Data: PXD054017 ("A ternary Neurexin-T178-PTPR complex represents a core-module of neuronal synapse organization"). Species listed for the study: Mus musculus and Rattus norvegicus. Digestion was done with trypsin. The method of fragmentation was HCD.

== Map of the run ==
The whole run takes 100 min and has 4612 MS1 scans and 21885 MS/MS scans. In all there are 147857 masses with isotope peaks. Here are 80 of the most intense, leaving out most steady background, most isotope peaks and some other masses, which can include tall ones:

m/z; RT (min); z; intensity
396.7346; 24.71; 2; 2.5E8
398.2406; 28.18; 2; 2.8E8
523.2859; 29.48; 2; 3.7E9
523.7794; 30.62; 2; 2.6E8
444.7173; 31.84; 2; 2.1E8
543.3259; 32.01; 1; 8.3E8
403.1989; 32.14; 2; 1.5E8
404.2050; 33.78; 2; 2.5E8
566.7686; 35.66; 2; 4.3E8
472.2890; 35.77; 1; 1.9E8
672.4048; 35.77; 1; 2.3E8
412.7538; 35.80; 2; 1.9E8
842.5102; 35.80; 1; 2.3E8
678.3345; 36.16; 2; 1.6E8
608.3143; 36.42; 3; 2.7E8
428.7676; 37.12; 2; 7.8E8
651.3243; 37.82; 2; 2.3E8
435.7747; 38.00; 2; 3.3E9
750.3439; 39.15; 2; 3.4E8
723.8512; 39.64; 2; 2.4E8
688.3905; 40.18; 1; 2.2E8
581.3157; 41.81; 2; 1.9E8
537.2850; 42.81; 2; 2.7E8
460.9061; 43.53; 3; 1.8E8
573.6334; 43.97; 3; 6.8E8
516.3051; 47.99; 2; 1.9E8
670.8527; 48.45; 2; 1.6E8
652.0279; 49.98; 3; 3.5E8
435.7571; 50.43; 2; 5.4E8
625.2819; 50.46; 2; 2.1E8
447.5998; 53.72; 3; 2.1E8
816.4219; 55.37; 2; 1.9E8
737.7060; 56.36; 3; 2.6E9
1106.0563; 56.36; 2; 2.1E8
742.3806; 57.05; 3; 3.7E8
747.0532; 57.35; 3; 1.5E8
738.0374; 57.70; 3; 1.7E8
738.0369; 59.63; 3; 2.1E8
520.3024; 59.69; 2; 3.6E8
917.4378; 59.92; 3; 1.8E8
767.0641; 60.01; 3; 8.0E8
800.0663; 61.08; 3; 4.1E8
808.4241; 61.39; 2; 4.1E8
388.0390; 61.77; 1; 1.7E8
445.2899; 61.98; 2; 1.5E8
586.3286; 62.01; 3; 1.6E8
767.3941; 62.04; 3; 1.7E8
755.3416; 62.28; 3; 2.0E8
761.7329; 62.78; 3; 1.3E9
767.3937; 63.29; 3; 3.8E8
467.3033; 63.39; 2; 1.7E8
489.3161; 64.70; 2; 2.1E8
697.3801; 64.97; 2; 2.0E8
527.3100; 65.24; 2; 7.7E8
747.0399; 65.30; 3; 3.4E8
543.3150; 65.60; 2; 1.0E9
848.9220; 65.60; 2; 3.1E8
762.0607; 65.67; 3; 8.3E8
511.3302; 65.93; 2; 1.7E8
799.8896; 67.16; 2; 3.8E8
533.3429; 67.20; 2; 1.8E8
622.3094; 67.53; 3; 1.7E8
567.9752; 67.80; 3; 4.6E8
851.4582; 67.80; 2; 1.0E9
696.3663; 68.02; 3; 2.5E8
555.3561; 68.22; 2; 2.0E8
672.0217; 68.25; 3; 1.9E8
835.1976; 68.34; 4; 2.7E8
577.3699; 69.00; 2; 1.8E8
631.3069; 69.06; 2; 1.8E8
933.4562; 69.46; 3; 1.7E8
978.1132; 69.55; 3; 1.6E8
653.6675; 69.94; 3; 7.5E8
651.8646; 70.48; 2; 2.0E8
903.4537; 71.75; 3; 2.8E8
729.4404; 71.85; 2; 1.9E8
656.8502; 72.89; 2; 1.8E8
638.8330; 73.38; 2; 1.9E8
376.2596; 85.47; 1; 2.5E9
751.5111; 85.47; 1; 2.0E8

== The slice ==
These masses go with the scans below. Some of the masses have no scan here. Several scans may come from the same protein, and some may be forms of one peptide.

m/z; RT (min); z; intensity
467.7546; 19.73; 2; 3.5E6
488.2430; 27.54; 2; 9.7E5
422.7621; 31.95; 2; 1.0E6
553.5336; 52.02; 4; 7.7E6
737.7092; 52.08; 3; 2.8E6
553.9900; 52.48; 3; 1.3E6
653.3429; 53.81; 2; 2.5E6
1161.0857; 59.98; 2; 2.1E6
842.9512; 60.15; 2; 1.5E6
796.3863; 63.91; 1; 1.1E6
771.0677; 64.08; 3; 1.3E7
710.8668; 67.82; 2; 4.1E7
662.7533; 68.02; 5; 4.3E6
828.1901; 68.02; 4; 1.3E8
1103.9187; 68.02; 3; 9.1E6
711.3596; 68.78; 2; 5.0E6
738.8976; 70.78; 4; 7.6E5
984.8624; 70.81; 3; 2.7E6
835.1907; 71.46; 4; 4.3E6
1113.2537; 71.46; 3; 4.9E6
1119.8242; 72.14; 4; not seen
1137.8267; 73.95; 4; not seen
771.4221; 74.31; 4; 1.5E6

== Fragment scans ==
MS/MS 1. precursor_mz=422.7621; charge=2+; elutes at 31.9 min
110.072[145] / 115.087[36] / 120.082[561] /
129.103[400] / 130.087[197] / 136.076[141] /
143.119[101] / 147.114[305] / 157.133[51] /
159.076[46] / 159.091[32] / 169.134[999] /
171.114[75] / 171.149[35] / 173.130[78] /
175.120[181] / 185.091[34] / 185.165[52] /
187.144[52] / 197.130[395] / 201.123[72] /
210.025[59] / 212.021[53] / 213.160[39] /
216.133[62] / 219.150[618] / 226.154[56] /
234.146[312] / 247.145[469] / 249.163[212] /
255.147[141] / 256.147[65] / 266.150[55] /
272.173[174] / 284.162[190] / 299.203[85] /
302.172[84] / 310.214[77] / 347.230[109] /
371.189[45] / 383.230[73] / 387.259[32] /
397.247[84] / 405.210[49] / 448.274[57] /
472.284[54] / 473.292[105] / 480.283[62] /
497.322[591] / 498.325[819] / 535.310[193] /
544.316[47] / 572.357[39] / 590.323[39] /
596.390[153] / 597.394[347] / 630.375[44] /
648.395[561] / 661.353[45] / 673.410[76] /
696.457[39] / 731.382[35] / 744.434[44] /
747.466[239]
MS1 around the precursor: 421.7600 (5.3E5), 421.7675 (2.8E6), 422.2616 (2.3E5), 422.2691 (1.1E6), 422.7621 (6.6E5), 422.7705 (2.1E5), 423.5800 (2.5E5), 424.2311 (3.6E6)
Top hit: PVLSTISK
Match confidence: 0.99
From: Gamma-aminobutyric acid receptor subunit alpha-2 (Gabra2, P26048, Mus musculus)
Peak identities:
mz,ion
129.10,y1-H2O
130.09,y1-NH3
147.11,y1
169.13,a2
197.13,b2
216.13,y2-H2O
234.15,y2
284.16,int(LST-H2O)
302.17,int(LST)
310.21,b3
347.23,y3
397.25,b4
480.28,b5-H2O
535.31,y5
648.40,y6
747.47,y7

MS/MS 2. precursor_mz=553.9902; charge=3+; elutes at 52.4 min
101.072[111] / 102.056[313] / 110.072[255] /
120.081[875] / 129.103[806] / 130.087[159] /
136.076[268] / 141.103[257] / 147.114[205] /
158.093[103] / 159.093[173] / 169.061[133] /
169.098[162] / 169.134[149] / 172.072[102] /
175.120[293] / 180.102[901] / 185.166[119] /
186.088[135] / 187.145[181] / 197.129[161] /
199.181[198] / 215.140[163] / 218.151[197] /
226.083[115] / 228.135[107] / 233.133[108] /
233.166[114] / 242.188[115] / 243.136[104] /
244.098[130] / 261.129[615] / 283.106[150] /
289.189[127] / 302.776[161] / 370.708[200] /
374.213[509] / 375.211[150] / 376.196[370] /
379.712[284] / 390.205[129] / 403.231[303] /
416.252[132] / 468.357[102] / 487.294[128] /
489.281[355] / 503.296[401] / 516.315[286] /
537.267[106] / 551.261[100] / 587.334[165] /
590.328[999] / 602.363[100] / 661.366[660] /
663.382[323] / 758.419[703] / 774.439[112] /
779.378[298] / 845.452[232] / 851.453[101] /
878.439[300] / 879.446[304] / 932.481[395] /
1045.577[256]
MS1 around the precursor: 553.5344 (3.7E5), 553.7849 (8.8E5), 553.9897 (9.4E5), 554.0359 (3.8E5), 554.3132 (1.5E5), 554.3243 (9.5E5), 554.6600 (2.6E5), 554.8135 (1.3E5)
Top hit: IM(ox)LIKLSSPATLNSR
Match confidence: 0.99
From: Trypsin (P00761, Sus scrofa), a common contaminant
Peak identities:
mz,ion
158.09,y1-NH3
175.12,y1
197.13,b2-CH4SO
233.13,a2
261.13,b2
370.71,y7-H2O 2+
374.21,b3
376.20,y3
379.71,y7 2+
416.25,int(KLSS)
468.36,int(LIKL)
487.29,b4
489.28,y4
587.33,y11 2+
590.33,y5
661.37,y6
758.42,y7
845.45,y8
932.48,y9
1045.58,y10

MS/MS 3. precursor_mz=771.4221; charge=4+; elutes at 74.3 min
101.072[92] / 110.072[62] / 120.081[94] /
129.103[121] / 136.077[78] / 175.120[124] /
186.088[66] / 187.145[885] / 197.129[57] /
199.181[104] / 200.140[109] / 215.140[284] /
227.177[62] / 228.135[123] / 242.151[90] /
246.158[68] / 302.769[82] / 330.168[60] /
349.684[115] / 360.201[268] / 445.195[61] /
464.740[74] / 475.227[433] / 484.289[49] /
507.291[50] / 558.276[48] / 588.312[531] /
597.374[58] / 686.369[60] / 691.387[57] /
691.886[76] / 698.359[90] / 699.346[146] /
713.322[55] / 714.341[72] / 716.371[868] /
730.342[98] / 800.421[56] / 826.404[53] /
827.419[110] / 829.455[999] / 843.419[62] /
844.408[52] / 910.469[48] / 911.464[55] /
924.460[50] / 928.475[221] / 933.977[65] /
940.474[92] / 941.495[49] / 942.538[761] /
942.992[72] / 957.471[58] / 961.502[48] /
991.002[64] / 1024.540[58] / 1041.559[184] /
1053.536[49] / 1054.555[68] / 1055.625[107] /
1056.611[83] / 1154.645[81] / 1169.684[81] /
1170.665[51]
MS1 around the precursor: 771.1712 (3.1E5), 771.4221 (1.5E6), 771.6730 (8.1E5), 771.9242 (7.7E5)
Top hit: IIEDLRAQIFAN(deam)TVDNARIVLQIDNAR
Match confidence: 0.45
Also possible: IIEDLRAQIFANTVDN(deam)ARIVLQIDNAR - 0.25; IIEDLRAQ(deam)IFANTVDNARIVLQIDNAR - 0.10; IIEDLRAQIFANTVDNARIVLQIDNAR via the M+1 peak - 0.05
Peak identities (best match):
mz,ion
101.07,imm. Q
120.08,imm. F
175.12,y1
186.09,int(NA)
199.18,a2
227.18,b2
242.15,int(QI)
246.16,y2
349.68,y6-H2O 2+
360.20,y3
475.23,y4
588.31,y5
698.36,y6-H2O
699.35,y6-NH3
716.37,y6
829.46,y7
933.98,y17-NH3 2+

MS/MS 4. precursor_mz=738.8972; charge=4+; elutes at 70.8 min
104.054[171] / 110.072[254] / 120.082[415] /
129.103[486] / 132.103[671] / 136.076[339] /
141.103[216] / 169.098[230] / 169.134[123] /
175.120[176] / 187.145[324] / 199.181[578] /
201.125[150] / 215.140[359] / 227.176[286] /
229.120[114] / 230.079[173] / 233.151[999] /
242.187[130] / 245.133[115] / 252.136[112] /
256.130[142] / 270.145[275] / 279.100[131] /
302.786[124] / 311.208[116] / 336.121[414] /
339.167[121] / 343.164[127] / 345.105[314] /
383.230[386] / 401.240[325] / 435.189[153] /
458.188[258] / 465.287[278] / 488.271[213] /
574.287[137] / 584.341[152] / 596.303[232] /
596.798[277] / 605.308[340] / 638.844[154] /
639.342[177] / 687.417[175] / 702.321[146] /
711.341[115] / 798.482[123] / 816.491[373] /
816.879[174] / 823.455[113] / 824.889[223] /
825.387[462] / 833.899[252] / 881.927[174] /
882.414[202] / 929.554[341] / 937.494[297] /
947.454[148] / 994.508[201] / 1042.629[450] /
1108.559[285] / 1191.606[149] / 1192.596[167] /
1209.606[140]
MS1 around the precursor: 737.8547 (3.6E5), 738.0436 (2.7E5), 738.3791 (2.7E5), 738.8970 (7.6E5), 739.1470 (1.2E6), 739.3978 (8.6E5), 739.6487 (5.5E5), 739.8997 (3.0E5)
Top hit: IITHPNFNGNTLDNDIMLIKLSSPATL
Match confidence: 0.99
From: Trypsin (P00761, Sus scrofa), a common contaminant
Peak identities:
mz,ion
104.05,imm. M
110.07,imm. H
120.08,imm. F
132.10,y1
141.10,int(PA-CO)
169.10,int(PA)
199.18,a2
201.13,int(LS)
215.14,y2-H2O
227.18,b2
229.12,int(LD)
230.08,int(DN)
233.15,y2
242.19,int(IK)
245.13,int(IM)
252.14,int(PAT-H2O)
256.13,int(SPA)
270.15,int(PAT)
343.16,int(LDN)
345.11,int(DND)
383.23,y4-H2O
401.24,y4
458.19,int(LDND)
465.29,b4
488.27,y5
596.30,b11-H2O 2+
596.80,b11-NH3 2+
605.31,b11 2+
798.48,y8-H2O
816.49,y8
823.46,b7
824.89,b15-H2O 2+
825.39,b15-NH3 2+
833.90,b15 2+
881.93,b16-NH3 2+
937.49,b8
947.45,b17-NH3 2+
994.51,b9
1108.56,b10
1191.61,b11-H2O
1192.60,b11-NH3
1209.61,b11

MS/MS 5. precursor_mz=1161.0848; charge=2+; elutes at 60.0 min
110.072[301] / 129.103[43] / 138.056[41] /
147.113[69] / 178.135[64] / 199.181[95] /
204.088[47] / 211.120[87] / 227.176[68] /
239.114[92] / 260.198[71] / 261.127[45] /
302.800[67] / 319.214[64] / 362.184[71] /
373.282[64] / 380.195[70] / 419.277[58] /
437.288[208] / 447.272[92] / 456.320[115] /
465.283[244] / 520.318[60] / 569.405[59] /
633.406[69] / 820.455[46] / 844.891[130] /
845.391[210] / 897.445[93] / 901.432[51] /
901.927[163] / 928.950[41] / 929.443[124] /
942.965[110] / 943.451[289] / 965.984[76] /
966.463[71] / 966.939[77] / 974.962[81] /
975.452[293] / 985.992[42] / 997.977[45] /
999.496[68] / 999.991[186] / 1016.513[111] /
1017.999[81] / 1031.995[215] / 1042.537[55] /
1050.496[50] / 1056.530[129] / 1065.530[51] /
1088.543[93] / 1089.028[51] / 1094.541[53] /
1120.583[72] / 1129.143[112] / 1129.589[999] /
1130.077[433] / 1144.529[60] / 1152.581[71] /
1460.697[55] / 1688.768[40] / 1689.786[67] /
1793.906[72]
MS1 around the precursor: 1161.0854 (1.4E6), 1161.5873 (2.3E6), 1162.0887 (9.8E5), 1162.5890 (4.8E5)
Top hit: IITHPNFNGNTLDNDIM(ox)LIK and a sodium ion in place of a proton (+21.982 Da), position not fixed by the fragments
Match confidence: 0.40
From: Trypsin (P00761, Sus scrofa), a common contaminant, if the peptide is right
Peak identities:
mz,ion
110.07,imm. H
129.10,y1-H2O
147.11,y1
199.18,a2
227.18,b2
260.20,y2
373.28,y3
437.29,a4
447.27,b4-H2O
456.32,y4-CH4SO
465.28,b4
520.32,y4
569.41,y5-CH4SO
633.41,y5
820.46,y7-CH4SO
844.89,b15 2+
845.39,b15 2+ isotope
901.43,b16 2+
928.95,y16 2+
1152.58,p-NH3 2+
1688.77,b15
1689.79,b15 isotope

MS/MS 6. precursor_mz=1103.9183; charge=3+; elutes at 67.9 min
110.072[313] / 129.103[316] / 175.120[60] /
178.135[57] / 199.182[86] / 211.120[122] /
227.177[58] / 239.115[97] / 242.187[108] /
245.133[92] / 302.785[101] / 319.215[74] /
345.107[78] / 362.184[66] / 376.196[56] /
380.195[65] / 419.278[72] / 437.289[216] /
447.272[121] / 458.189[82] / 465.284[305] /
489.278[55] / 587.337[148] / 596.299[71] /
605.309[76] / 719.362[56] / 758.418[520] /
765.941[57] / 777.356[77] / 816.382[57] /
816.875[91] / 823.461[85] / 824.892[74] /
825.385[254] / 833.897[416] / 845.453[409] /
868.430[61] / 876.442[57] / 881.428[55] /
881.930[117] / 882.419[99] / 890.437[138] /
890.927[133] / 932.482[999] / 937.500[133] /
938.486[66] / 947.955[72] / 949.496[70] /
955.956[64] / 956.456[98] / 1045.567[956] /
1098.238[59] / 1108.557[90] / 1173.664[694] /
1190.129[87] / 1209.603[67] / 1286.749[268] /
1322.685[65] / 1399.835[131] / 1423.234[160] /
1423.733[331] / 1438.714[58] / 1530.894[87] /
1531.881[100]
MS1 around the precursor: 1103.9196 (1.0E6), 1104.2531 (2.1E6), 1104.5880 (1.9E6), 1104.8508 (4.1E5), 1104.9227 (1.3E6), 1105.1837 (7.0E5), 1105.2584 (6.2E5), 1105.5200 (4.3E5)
Relative to scan 4, the neutral mass is about 357.17 Da heavier. Shared peaks include scan 4's b2, b4, b8, b10, b11, b11 2+ and b15 2+. Shifted by that mass: that scan's y1 to 489.28 (y4 here), y4 to 758.42 (y7 here), y5 to 845.45 (y8 here), y8 to 1173.66 (y11 here).
Top hit: IITHPNFNGNTLDNDIMLIKLSSPATLNSR
Match confidence: 0.99
From: Trypsin (P00761, Sus scrofa), a common contaminant
Peak identities:
mz,ion
110.07,imm. H
175.12,y1
199.18,a2
211.12,int(TH-CO)
227.18,b2
239.12,int(TH)
242.19,int(IK)
245.13,int(IM)
345.11,int(DND)
376.20,y3
437.29,a4
447.27,b4-H2O
458.19,int(LDND)
465.28,b4
489.28,y4
587.34,y11 2+
596.30,b11-H2O 2+
605.31,b11 2+
719.36,b13 2+
758.42,y7
765.94,y14 2+
824.89,b15-H2O 2+
825.39,b15-NH3 2+
833.90,b15 2+
845.45,y8
881.43,b16-H2O 2+
881.93,b16-NH3 2+
890.44,b16 2+
932.48,y9
937.50,b8
955.96,b17 2+
956.46,b17 2+ isotope
1045.57,y10
1098.24,p-NH3 3+
1108.56,b10
1173.66,y11
1209.60,b11
1286.75,y12
1322.69,b12
1399.84,y13
1423.23,y26 2+
1423.73,y26 2+ isotope

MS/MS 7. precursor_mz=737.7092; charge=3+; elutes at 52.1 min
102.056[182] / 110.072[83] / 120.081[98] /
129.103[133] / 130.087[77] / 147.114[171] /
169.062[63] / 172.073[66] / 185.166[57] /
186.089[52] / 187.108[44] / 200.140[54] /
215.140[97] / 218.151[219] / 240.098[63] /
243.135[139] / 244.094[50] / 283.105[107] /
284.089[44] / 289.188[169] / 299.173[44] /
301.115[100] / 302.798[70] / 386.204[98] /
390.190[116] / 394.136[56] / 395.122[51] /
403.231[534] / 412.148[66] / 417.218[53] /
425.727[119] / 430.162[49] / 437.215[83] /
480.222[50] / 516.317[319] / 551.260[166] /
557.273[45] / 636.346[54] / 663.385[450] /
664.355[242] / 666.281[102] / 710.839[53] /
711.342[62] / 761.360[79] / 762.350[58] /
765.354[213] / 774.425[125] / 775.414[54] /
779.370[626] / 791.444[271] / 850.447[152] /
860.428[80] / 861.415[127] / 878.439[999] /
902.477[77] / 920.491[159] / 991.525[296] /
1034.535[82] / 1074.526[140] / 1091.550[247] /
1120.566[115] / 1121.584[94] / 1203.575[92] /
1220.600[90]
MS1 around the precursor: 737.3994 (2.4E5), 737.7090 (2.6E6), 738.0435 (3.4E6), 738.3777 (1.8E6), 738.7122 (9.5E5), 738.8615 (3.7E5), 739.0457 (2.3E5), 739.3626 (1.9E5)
Top hit: LGEHNIDVLEGNEQFINAAK
Match confidence: 0.99
From: Trypsin (P00761, Sus scrofa), a common contaminant
Peak identities:
mz,ion
102.06,imm. E
110.07,imm. H
120.08,imm. F
129.10,y1-H2O
130.09,y1-NH3
147.11,y1
172.07,int(GN)
186.09,int(NA)
200.14,y2-H2O
215.14,int(LE-CO)
218.15,y2
243.14,int(LE)
244.09,int(NE)
283.11,int(EGN-H2O)
289.19,y3
299.17,int(INA)
301.12,int(EGN)
386.20,y4-NH3
390.19,b7 2+
403.23,y4
430.16,int(EGNE)
437.22,b4
480.22,int(HNID)
516.32,y5
551.26,b5
663.39,y6
710.84,b13 2+
711.34,b13 2+ isotope
761.36,b7-H2O
762.35,b7-NH3
774.43,y7-NH3
779.37,b7
791.44,y7
850.45,a8
860.43,b8-H2O
861.42,b8-NH3
878.44,b8
902.48,y8-H2O
920.49,y8
991.53,b9
1034.54,y9
1074.53,y10-NH3
1091.55,y10
1120.57,b10
1203.58,y11-NH3
1220.60,y11

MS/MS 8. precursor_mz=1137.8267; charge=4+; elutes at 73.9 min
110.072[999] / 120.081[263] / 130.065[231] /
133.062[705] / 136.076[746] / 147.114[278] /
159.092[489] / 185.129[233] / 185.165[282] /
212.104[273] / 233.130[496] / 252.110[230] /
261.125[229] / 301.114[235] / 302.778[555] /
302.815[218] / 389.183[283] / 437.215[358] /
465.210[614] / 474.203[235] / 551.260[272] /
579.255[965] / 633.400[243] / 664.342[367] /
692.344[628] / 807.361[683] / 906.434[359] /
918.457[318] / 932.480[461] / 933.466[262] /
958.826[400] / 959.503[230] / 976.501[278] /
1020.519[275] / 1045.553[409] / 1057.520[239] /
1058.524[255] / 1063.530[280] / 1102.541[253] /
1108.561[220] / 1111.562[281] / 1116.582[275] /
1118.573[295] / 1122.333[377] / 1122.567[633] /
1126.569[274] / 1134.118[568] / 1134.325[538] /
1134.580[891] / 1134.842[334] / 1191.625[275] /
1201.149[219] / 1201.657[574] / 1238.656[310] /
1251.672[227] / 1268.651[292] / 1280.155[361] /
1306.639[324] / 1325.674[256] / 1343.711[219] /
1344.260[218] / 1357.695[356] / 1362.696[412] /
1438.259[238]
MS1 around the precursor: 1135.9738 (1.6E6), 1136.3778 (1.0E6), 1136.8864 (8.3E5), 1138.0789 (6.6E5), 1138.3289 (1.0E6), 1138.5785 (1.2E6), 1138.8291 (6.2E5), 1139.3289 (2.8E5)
Top hit: LGEHNIDVLEGNEQFINAAK(cam)IITHPNFNGNTLDNDIM(ox)LIK
Match confidence: 0.10
Also possible: LGEHNIDVLEGNEQFINAAKIITH(cam)PNFNGNTLDNDIM(ox)LIK - 0.10; LGEHNID(cam)VLEGNEQFINAAKIITHPNFNGNTLDNDIM(ox)LIK - 0.05; LGEHNIDVLEGNE(cam)QFINAAKIITHPNFNGNTLDNDIM(ox)LIK - 0.05
From: Trypsin (P00761, Sus scrofa), a common contaminant, if the peptide is right
Peak identities (best match):
mz,ion
110.07,imm. H
120.08,imm. F
147.11,y1
301.11,int(EGN)
437.22,b4
551.26,b5
633.40,y5
664.34,b6
959.50,y8-H2O
1102.54,b10-H2O
1191.63,y10
1238.66,b22 2+
1280.16,b23-H2O 2+
1357.70,b24 2+
1362.70,y12

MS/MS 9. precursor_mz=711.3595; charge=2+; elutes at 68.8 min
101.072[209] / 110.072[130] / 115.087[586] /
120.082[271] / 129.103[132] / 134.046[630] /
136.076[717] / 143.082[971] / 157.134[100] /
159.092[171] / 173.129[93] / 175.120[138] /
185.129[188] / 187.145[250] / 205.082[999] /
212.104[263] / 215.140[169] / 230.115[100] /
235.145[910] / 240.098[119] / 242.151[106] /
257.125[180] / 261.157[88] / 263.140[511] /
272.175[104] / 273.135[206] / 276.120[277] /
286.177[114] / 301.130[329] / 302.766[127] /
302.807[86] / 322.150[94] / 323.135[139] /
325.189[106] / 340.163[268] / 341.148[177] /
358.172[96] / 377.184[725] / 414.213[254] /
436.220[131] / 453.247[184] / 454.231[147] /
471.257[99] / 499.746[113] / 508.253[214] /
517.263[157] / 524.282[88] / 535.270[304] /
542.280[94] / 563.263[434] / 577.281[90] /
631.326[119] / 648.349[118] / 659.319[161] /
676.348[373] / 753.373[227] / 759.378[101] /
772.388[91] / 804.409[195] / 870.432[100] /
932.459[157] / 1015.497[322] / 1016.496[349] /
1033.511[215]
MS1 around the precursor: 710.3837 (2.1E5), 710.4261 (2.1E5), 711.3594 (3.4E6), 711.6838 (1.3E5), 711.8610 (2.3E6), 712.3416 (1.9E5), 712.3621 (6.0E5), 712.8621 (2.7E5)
Top hit: YVNWIQQTIAAN(deam)
Match confidence: 0.99
From: Trypsin (P00761, Sus scrofa), a common contaminant
Peak identities:
mz,ion
101.07,imm. Q
115.09,int(AA-CO)
134.05,y1
136.08,imm. Y
143.08,int(AA)
157.13,int(IA-CO)
159.09,imm. W
185.13,int(IA)
187.15,int(TI-CO)
205.08,y2
212.10,int(QT-H2O)
215.14,int(TI)
230.12,int(QT)
235.15,a2
242.15,int(IQ)
257.13,int(QQ)
263.14,b2
273.14,int(NW-CO)
276.12,y3
286.18,int(TIA)
301.13,int(NW)
340.16,int(QQT-H2O)
358.17,int(QQT)
377.18,b3
414.21,int(NWI)
471.26,int(IQQT)
535.27,a4
563.26,b4
648.35,a5
659.32,b5-NH3
676.35,b5
804.41,b6
932.46,b7
1015.50,b8-H2O
1016.50,b8-NH3
1033.51,b8

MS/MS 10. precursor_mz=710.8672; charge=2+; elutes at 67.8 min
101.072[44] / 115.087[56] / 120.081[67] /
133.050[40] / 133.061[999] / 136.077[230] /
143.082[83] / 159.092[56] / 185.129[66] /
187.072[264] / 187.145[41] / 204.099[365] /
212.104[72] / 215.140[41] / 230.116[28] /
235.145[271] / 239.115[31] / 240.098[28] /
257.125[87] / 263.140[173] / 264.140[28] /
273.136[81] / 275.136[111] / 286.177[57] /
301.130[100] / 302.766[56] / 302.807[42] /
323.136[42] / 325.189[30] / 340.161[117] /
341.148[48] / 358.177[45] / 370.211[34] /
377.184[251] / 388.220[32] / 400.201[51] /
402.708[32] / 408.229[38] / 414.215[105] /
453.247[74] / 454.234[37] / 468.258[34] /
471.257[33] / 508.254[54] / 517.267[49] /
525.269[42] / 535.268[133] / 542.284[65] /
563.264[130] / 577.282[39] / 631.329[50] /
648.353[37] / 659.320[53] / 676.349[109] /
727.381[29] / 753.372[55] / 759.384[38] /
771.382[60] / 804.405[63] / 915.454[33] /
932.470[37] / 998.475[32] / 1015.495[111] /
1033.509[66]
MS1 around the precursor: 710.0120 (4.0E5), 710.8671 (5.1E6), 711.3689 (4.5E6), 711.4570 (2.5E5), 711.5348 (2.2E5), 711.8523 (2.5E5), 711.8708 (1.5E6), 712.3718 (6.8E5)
Compared with scan 9, this peptide measures about 0.98 Da lighter. Recurring here: scan 9's b2, b3, b4, b5, b6, b7 and b8. Moved by the same mass: scan 9's y1 to 133.06, y2 to 204.10, y3 to 275.14.
Top hit: YVNWIQQTIAAN
Match confidence: 0.99
From: Trypsin (P00761, Sus scrofa), a common contaminant
Peak identities:
mz,ion
101.07,imm. Q
115.09,int(AA-CO)
133.06,y1
136.08,imm. Y
143.08,int(AA)
159.09,imm. W
185.13,int(IA)
187.07,y2-NH3
187.15,int(TI-CO)
204.10,y2
212.10,int(QT-H2O)
215.14,int(TI)
230.12,int(QT)
235.15,a2
257.13,y3-H2O
263.14,b2
273.14,int(NW-CO)
275.14,y3
286.18,int(TIA)
301.13,int(NW)
340.16,int(QQT-H2O)
358.18,int(QQT)
370.21,y4-H2O
377.18,b3
388.22,y4
400.20,int(VNW)
414.22,int(NWI)
471.26,y5-H2O
535.27,a4
563.26,b4
648.35,a5
659.32,b5-NH3
676.35,b5
727.38,y7-H2O
804.41,b6
932.47,b7
1015.50,b8-H2O
1033.51,b8

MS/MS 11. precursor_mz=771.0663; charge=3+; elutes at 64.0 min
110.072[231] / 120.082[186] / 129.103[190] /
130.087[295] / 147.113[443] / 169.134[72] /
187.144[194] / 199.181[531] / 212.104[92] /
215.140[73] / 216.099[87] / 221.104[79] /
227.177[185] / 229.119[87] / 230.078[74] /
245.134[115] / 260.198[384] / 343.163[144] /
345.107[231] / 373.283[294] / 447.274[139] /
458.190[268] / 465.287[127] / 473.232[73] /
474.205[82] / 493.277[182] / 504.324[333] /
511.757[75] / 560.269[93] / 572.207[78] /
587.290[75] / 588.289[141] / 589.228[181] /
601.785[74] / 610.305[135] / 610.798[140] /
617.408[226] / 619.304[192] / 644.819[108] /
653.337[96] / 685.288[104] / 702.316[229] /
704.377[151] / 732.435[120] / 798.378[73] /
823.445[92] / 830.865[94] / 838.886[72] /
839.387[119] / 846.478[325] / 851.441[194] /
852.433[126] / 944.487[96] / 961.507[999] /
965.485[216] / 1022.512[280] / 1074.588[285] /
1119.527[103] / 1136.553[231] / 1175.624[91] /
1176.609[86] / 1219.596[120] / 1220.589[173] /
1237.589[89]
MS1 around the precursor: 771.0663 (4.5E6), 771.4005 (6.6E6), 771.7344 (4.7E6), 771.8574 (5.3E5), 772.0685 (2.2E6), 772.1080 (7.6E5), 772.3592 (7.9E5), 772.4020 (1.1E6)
Top hit: (fo)-IITHPNFNGNTLDNDIMLIK
Match confidence: 0.40
Also possible: IIT(fo)HPNFNGNTLDNDIMLIK - 0.40
From: Trypsin (P00761, Sus scrofa), a common contaminant, if the peptide is right
Peak identities (best match):
mz,ion
110.07,imm. H
120.08,imm. F
129.10,y1-H2O
130.09,y1-NH3
147.11,y1
187.14,y3 2+
212.10,int(PN)
215.14,int(IT)
216.10,int(NT)
227.18,a2
229.12,int(LD)
230.08,int(DN)
245.13,int(IM)
260.20,y2
343.16,int(LDN)
345.11,int(DND)
373.28,y3
458.19,int(LDND)
465.29,a4
474.21,int(NDIM)
493.28,b4
504.32,y4
511.76,b9 2+
560.27,b10-NH3 2+
610.31,b11-H2O 2+
617.41,y5
619.30,b11 2+
704.38,b6
732.44,y6
823.45,a7
838.89,b15-H2O 2+
839.39,b15-NH3 2+
846.48,y7
851.44,b7
852.43,y15-H2O 2+
944.49,y8-NH3
961.51,y8
965.49,b8
1022.51,b9
1074.59,y9
1119.53,b10-NH3
1136.55,b10
1219.60,b11-H2O
1237.59,b11

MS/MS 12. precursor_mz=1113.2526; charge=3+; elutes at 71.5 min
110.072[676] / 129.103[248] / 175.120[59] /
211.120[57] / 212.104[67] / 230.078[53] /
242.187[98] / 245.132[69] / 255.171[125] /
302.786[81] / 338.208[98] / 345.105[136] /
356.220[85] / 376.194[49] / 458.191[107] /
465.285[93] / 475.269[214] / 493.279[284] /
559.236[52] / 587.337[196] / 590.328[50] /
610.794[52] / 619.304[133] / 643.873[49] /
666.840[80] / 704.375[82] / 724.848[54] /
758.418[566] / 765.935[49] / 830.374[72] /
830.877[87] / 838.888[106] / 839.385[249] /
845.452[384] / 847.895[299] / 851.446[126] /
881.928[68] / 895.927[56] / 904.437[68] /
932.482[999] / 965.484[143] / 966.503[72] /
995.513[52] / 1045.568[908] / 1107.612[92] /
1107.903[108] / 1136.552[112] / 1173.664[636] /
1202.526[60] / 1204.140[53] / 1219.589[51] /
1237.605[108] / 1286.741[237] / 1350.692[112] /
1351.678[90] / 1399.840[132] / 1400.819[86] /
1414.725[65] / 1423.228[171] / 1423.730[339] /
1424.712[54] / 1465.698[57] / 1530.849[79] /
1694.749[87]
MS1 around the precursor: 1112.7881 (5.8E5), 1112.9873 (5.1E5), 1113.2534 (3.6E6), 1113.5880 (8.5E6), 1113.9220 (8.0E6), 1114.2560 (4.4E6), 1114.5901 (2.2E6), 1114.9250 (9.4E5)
Compared with scan 6, this peptide measures about 28.00 Da heavier. The peaks in common include that scan's y9, y10, y11, y11 2+, y12, y13, y14 2+ and y26 2+. Moved by the same mass, divided by the ion's charge: that scan's b4 to 493.28, b8 to 965.48, b10 to 1136.55, b11 to 1237.61, b11 2+ to 619.30.
Top hit: (fo)-IITHPNFNGNTLDNDIMLIKLSSPATLNSR
Match confidence: 0.85
From: Trypsin (P00761, Sus scrofa), a common contaminant
Peak identities:
mz,ion
110.07,imm. H
175.12,y1
212.10,int(PN)
230.08,int(DN)
242.19,int(IK)
245.13,int(IM)
255.17,b2
338.21,b3-H2O
345.11,int(DND)
356.22,b3
376.19,y3
458.19,int(LDND)
465.29,a4
475.27,b4-H2O
493.28,b4
587.34,y11 2+
590.33,b5
610.79,b11-NH3 2+
619.30,b11 2+
643.87,y12 2+
666.84,b12-H2O 2+
704.38,b6
724.85,b13-NH3 2+
758.42,y7
765.94,y14 2+
838.89,b15-H2O 2+
839.39,b15-NH3 2+
845.45,y8
847.90,b15 2+
851.45,b7
895.93,b16-NH3 2+
904.44,b16 2+
932.48,y9
965.48,b8
1045.57,y10
1136.55,b10
1173.66,y11
1219.59,b11-H2O
1237.61,b11
1286.74,y12
1350.69,b12
1399.84,y13
1414.73,y26-NH3 2+
1423.23,y26 2+
1423.73,y26 2+ isotope
1465.70,b13
1530.85,y14

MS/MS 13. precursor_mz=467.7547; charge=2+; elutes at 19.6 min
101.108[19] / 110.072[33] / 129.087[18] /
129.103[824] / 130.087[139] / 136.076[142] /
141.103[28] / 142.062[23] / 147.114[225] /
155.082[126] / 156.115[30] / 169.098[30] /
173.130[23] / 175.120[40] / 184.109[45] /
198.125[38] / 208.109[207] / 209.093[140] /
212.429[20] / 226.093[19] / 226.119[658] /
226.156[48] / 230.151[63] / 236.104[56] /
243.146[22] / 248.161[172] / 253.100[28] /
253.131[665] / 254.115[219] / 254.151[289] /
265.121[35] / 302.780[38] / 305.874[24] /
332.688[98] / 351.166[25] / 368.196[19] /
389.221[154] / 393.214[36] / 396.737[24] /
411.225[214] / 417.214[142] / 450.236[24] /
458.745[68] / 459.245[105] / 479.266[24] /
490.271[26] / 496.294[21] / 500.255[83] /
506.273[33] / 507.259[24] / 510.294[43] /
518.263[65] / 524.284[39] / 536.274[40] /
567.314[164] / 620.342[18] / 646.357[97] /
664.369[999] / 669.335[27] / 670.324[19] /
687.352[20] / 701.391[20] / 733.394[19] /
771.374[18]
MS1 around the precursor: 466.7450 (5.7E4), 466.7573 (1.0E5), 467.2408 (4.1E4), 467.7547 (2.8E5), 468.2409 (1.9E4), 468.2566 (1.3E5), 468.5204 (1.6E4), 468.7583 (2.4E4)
Top hit: (fo)-NKPGVYTK
Match confidence: 0.90
From: Trypsin (P00761, Sus scrofa), a common contaminant
Peak identities:
mz,ion
101.11,imm. K
129.10,y1-H2O
130.09,y1-NH3
136.08,imm. Y
147.11,y1
155.08,int(PG)
226.16,int(KP)
230.15,y2-H2O
243.15,a2
248.16,y2
253.13,b2-H2O
254.12,b2-NH3
254.15,int(PGV)
265.12,int(YT)
332.69,y6 2+
351.17,b3-NH3
368.20,b3
393.21,y3-H2O
396.74,y7 2+
411.23,y3
417.21,int(PGVY)
458.75,p-H2O 2+
459.25,p-NH3 2+
506.27,b5-H2O
507.26,b5-NH3
510.29,y4
518.26,int(PGVYT)
524.28,b5
567.31,y5
646.36,y6-H2O
664.37,y6
669.34,b6-H2O
670.32,b6-NH3
687.35,b6
771.37,b7-NH3

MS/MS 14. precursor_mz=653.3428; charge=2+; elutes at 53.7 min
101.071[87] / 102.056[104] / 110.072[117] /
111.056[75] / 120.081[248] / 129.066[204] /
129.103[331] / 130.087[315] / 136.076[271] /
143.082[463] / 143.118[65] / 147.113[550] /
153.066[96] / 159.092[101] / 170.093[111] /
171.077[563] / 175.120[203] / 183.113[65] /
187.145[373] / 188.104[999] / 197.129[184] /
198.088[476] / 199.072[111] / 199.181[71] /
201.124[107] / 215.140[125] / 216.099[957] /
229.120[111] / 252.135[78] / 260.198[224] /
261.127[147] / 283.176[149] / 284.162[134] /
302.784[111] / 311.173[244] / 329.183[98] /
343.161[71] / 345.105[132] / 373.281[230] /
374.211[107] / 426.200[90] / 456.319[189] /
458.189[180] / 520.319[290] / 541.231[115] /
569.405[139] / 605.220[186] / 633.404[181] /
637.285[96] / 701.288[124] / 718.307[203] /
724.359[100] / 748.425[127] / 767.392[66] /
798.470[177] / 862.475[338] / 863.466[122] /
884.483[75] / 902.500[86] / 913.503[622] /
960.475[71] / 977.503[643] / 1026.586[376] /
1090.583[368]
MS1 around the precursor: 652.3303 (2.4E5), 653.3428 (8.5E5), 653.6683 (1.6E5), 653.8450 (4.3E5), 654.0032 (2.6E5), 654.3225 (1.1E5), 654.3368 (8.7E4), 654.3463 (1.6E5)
Top hit: NTLDNDIM(ox)LIK
Match confidence: 0.99
From: Trypsin (P00761, Sus scrofa), a common contaminant
Peak identities:
mz,ion
129.10,y1-H2O
130.09,y1-NH3
147.11,y1
187.15,int(TL-CO)
188.10,a2
197.13,int(TL-H2O)
198.09,b2-H2O
199.07,b2-NH3
201.12,int(LD-CO)
215.14,int(TL)
216.10,b2
229.12,int(LD)
260.20,y2
261.13,int(IM(ox))
311.17,b3-H2O
329.18,b3
343.16,int(LDN)
345.11,int(DND)
373.28,y3
374.21,int(IM(ox)L)
426.20,b4-H2O
456.32,y4-CH4SO
458.19,int(LDND)
520.32,y4
541.23,b5-NH3
569.41,y5-CH4SO
633.40,y5
748.43,y6
862.48,y7
913.50,y8-CH4SO
960.48,y8-NH3
977.50,y8
1026.59,y9-CH4SO
1090.58,y9

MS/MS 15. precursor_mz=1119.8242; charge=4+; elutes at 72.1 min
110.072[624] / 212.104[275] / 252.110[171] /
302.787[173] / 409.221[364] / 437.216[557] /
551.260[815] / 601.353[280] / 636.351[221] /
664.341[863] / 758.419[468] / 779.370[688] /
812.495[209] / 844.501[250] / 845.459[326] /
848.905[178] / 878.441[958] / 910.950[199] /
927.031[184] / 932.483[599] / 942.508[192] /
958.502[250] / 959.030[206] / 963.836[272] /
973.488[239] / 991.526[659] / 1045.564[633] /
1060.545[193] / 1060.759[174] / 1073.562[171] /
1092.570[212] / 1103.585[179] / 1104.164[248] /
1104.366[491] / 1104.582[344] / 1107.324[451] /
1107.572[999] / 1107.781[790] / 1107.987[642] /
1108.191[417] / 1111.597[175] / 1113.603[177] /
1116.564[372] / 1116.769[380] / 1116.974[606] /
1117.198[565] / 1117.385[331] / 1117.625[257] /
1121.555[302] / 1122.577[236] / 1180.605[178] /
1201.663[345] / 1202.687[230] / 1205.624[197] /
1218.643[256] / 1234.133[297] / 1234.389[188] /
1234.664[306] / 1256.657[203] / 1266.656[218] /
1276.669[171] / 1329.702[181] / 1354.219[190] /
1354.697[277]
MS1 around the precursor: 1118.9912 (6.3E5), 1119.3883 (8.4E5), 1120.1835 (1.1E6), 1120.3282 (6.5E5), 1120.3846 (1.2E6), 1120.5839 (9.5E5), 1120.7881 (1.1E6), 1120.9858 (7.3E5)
Top hit: LGEHNIDVLEGN(deam)EQFINAAKIITHPNFNGNTLDNDIMLIK
Match confidence: 0.15
Also possible: LGEHNIDVLEGNEQFINAAKIITHPNFN(deam)GNTLDNDIMLIK - 0.15; LGEHNIDVLEGNEQ(deam)FINAAKIITHPNFNGNTLDNDIMLIK - 0.05
From: Trypsin (P00761, Sus scrofa), a common contaminant, if the peptide is right
Peak identities (best match):
mz,ion
110.07,imm. H
409.22,a4
437.22,b4
551.26,b5
636.35,a6
664.34,b6
779.37,b7
848.91,b15 2+
878.44,b8
991.53,b9
1329.70,b24 2+

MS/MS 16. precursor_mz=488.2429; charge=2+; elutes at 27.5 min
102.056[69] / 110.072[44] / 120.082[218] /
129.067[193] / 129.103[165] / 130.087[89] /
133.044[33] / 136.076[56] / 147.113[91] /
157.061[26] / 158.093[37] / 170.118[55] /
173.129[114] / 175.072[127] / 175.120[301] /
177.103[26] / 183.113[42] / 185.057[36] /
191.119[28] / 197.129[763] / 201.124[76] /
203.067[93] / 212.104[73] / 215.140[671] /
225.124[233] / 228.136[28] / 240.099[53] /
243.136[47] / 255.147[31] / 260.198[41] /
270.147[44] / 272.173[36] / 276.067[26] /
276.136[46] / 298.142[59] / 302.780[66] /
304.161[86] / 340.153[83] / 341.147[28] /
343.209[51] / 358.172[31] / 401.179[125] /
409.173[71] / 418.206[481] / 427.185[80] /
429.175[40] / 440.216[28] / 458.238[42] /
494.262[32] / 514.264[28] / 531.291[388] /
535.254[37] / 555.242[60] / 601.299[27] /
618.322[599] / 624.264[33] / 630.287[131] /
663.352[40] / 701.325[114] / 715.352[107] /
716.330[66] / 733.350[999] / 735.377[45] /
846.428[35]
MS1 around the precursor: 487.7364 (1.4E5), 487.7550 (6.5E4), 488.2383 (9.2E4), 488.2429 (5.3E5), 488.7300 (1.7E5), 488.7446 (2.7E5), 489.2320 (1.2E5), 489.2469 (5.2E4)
Top hit: EIDSLNER
Match confidence: 0.99
From: WD repeat-containing protein 37 (Wdr37, A0ABK0LE87, Rattus norvegicus)
Peak identities:
mz,ion
102.06,a1
158.09,y1-NH3
173.13,int(SL-CO)
175.07,int(DS-CO)
175.12,y1
183.11,int(SL-H2O)
185.06,int(DS-H2O)
201.12,int(SL)
203.07,int(DS)
215.14,a2
225.12,b2-H2O
228.14,int(LN)
243.14,b2
304.16,y2
340.15,b3-H2O
358.17,y6-H2O 2+
401.18,y3-NH3
418.21,y3
427.19,b4-H2O
514.26,y4-NH3
531.29,y4
601.30,y5-NH3
618.32,y5
716.33,y6-NH3
733.35,y6
846.43,y7

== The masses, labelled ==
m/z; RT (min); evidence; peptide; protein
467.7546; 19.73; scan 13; (fo)-NKPGVYTK; Trypsin (P00761) of Sus scrofa, a contaminant
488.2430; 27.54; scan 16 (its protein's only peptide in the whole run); EIDSLNER; Wdr37 (rests on one peptide)
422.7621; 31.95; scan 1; PVLSTISK; Gabra2
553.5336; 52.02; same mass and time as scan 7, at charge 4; LGEHNIDVLEGNEQFINAAK; Trypsin (P00761) of Sus scrofa, a contaminant
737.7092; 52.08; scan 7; LGEHNIDVLEGNEQFINAAK; Trypsin (P00761) of Sus scrofa, a contaminant
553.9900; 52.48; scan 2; IM(ox)LIKLSSPATLNSR; Trypsin (P00761) of Sus scrofa, a contaminant
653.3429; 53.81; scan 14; NTLDNDIM(ox)LIK; Trypsin (P00761) of Sus scrofa, a contaminant
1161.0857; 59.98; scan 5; IITHPNFNGNTLDNDIM(ox)LIK plus a sodium ion in place of a proton (+21.982 Da), site not determined (only a guess); Trypsin (P00761) of Sus scrofa, a contaminant, if the peptide is right
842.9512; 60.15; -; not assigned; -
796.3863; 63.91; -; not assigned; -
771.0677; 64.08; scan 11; (fo)-IITHPNFNGNTLDNDIMLIK (only a guess); Trypsin (P00761) of Sus scrofa, a contaminant, if the peptide is right
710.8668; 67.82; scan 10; YVNWIQQTIAAN; Trypsin (P00761) of Sus scrofa, a contaminant
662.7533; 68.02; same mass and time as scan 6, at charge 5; IITHPNFNGNTLDNDIMLIKLSSPATLNSR; Trypsin (P00761) of Sus scrofa, a contaminant
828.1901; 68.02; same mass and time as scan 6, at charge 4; IITHPNFNGNTLDNDIMLIKLSSPATLNSR; Trypsin (P00761) of Sus scrofa, a contaminant
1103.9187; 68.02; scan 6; IITHPNFNGNTLDNDIMLIKLSSPATLNSR; Trypsin (P00761) of Sus scrofa, a contaminant
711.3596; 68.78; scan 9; YVNWIQQTIAAN(deam); Trypsin (P00761) of Sus scrofa, a contaminant
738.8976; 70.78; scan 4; IITHPNFNGNTLDNDIMLIKLSSPATL; Trypsin (P00761) of Sus scrofa, a contaminant
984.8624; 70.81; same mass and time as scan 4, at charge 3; IITHPNFNGNTLDNDIMLIKLSSPATL; Trypsin (P00761) of Sus scrofa, a contaminant
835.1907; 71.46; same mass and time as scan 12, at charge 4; (fo)-IITHPNFNGNTLDNDIMLIKLSSPATLNSR; Trypsin (P00761) of Sus scrofa, a contaminant
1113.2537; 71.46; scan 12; (fo)-IITHPNFNGNTLDNDIMLIKLSSPATLNSR; Trypsin (P00761) of Sus scrofa, a contaminant
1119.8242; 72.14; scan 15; LGEHNIDVLEGN(deam)EQFINAAKIITHPNFNGNTLDNDIMLIK (only a guess); Trypsin (P00761) of Sus scrofa, a contaminant, if the peptide is right
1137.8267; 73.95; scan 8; LGEHNIDVLEGNEQFINAAK(cam)IITHPNFNGNTLDNDIM(ox)LIK (only a guess); Trypsin (P00761) of Sus scrofa, a contaminant, if the peptide is right
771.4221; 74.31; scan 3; IIEDLRAQIFAN(deam)TVDNARIVLQIDNAR (uncertain); -

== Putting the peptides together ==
- Scans 2, 4, 6, 7, 9, 10, 12, 13 and 14: 7 peptides of Trypsin (P00761, Sus scrofa), a common contaminant. These scans cover residues 58-107, 209-216 and 220-231 of its 231 residues. Scans 5, 8, 11 and 15 may belong here too.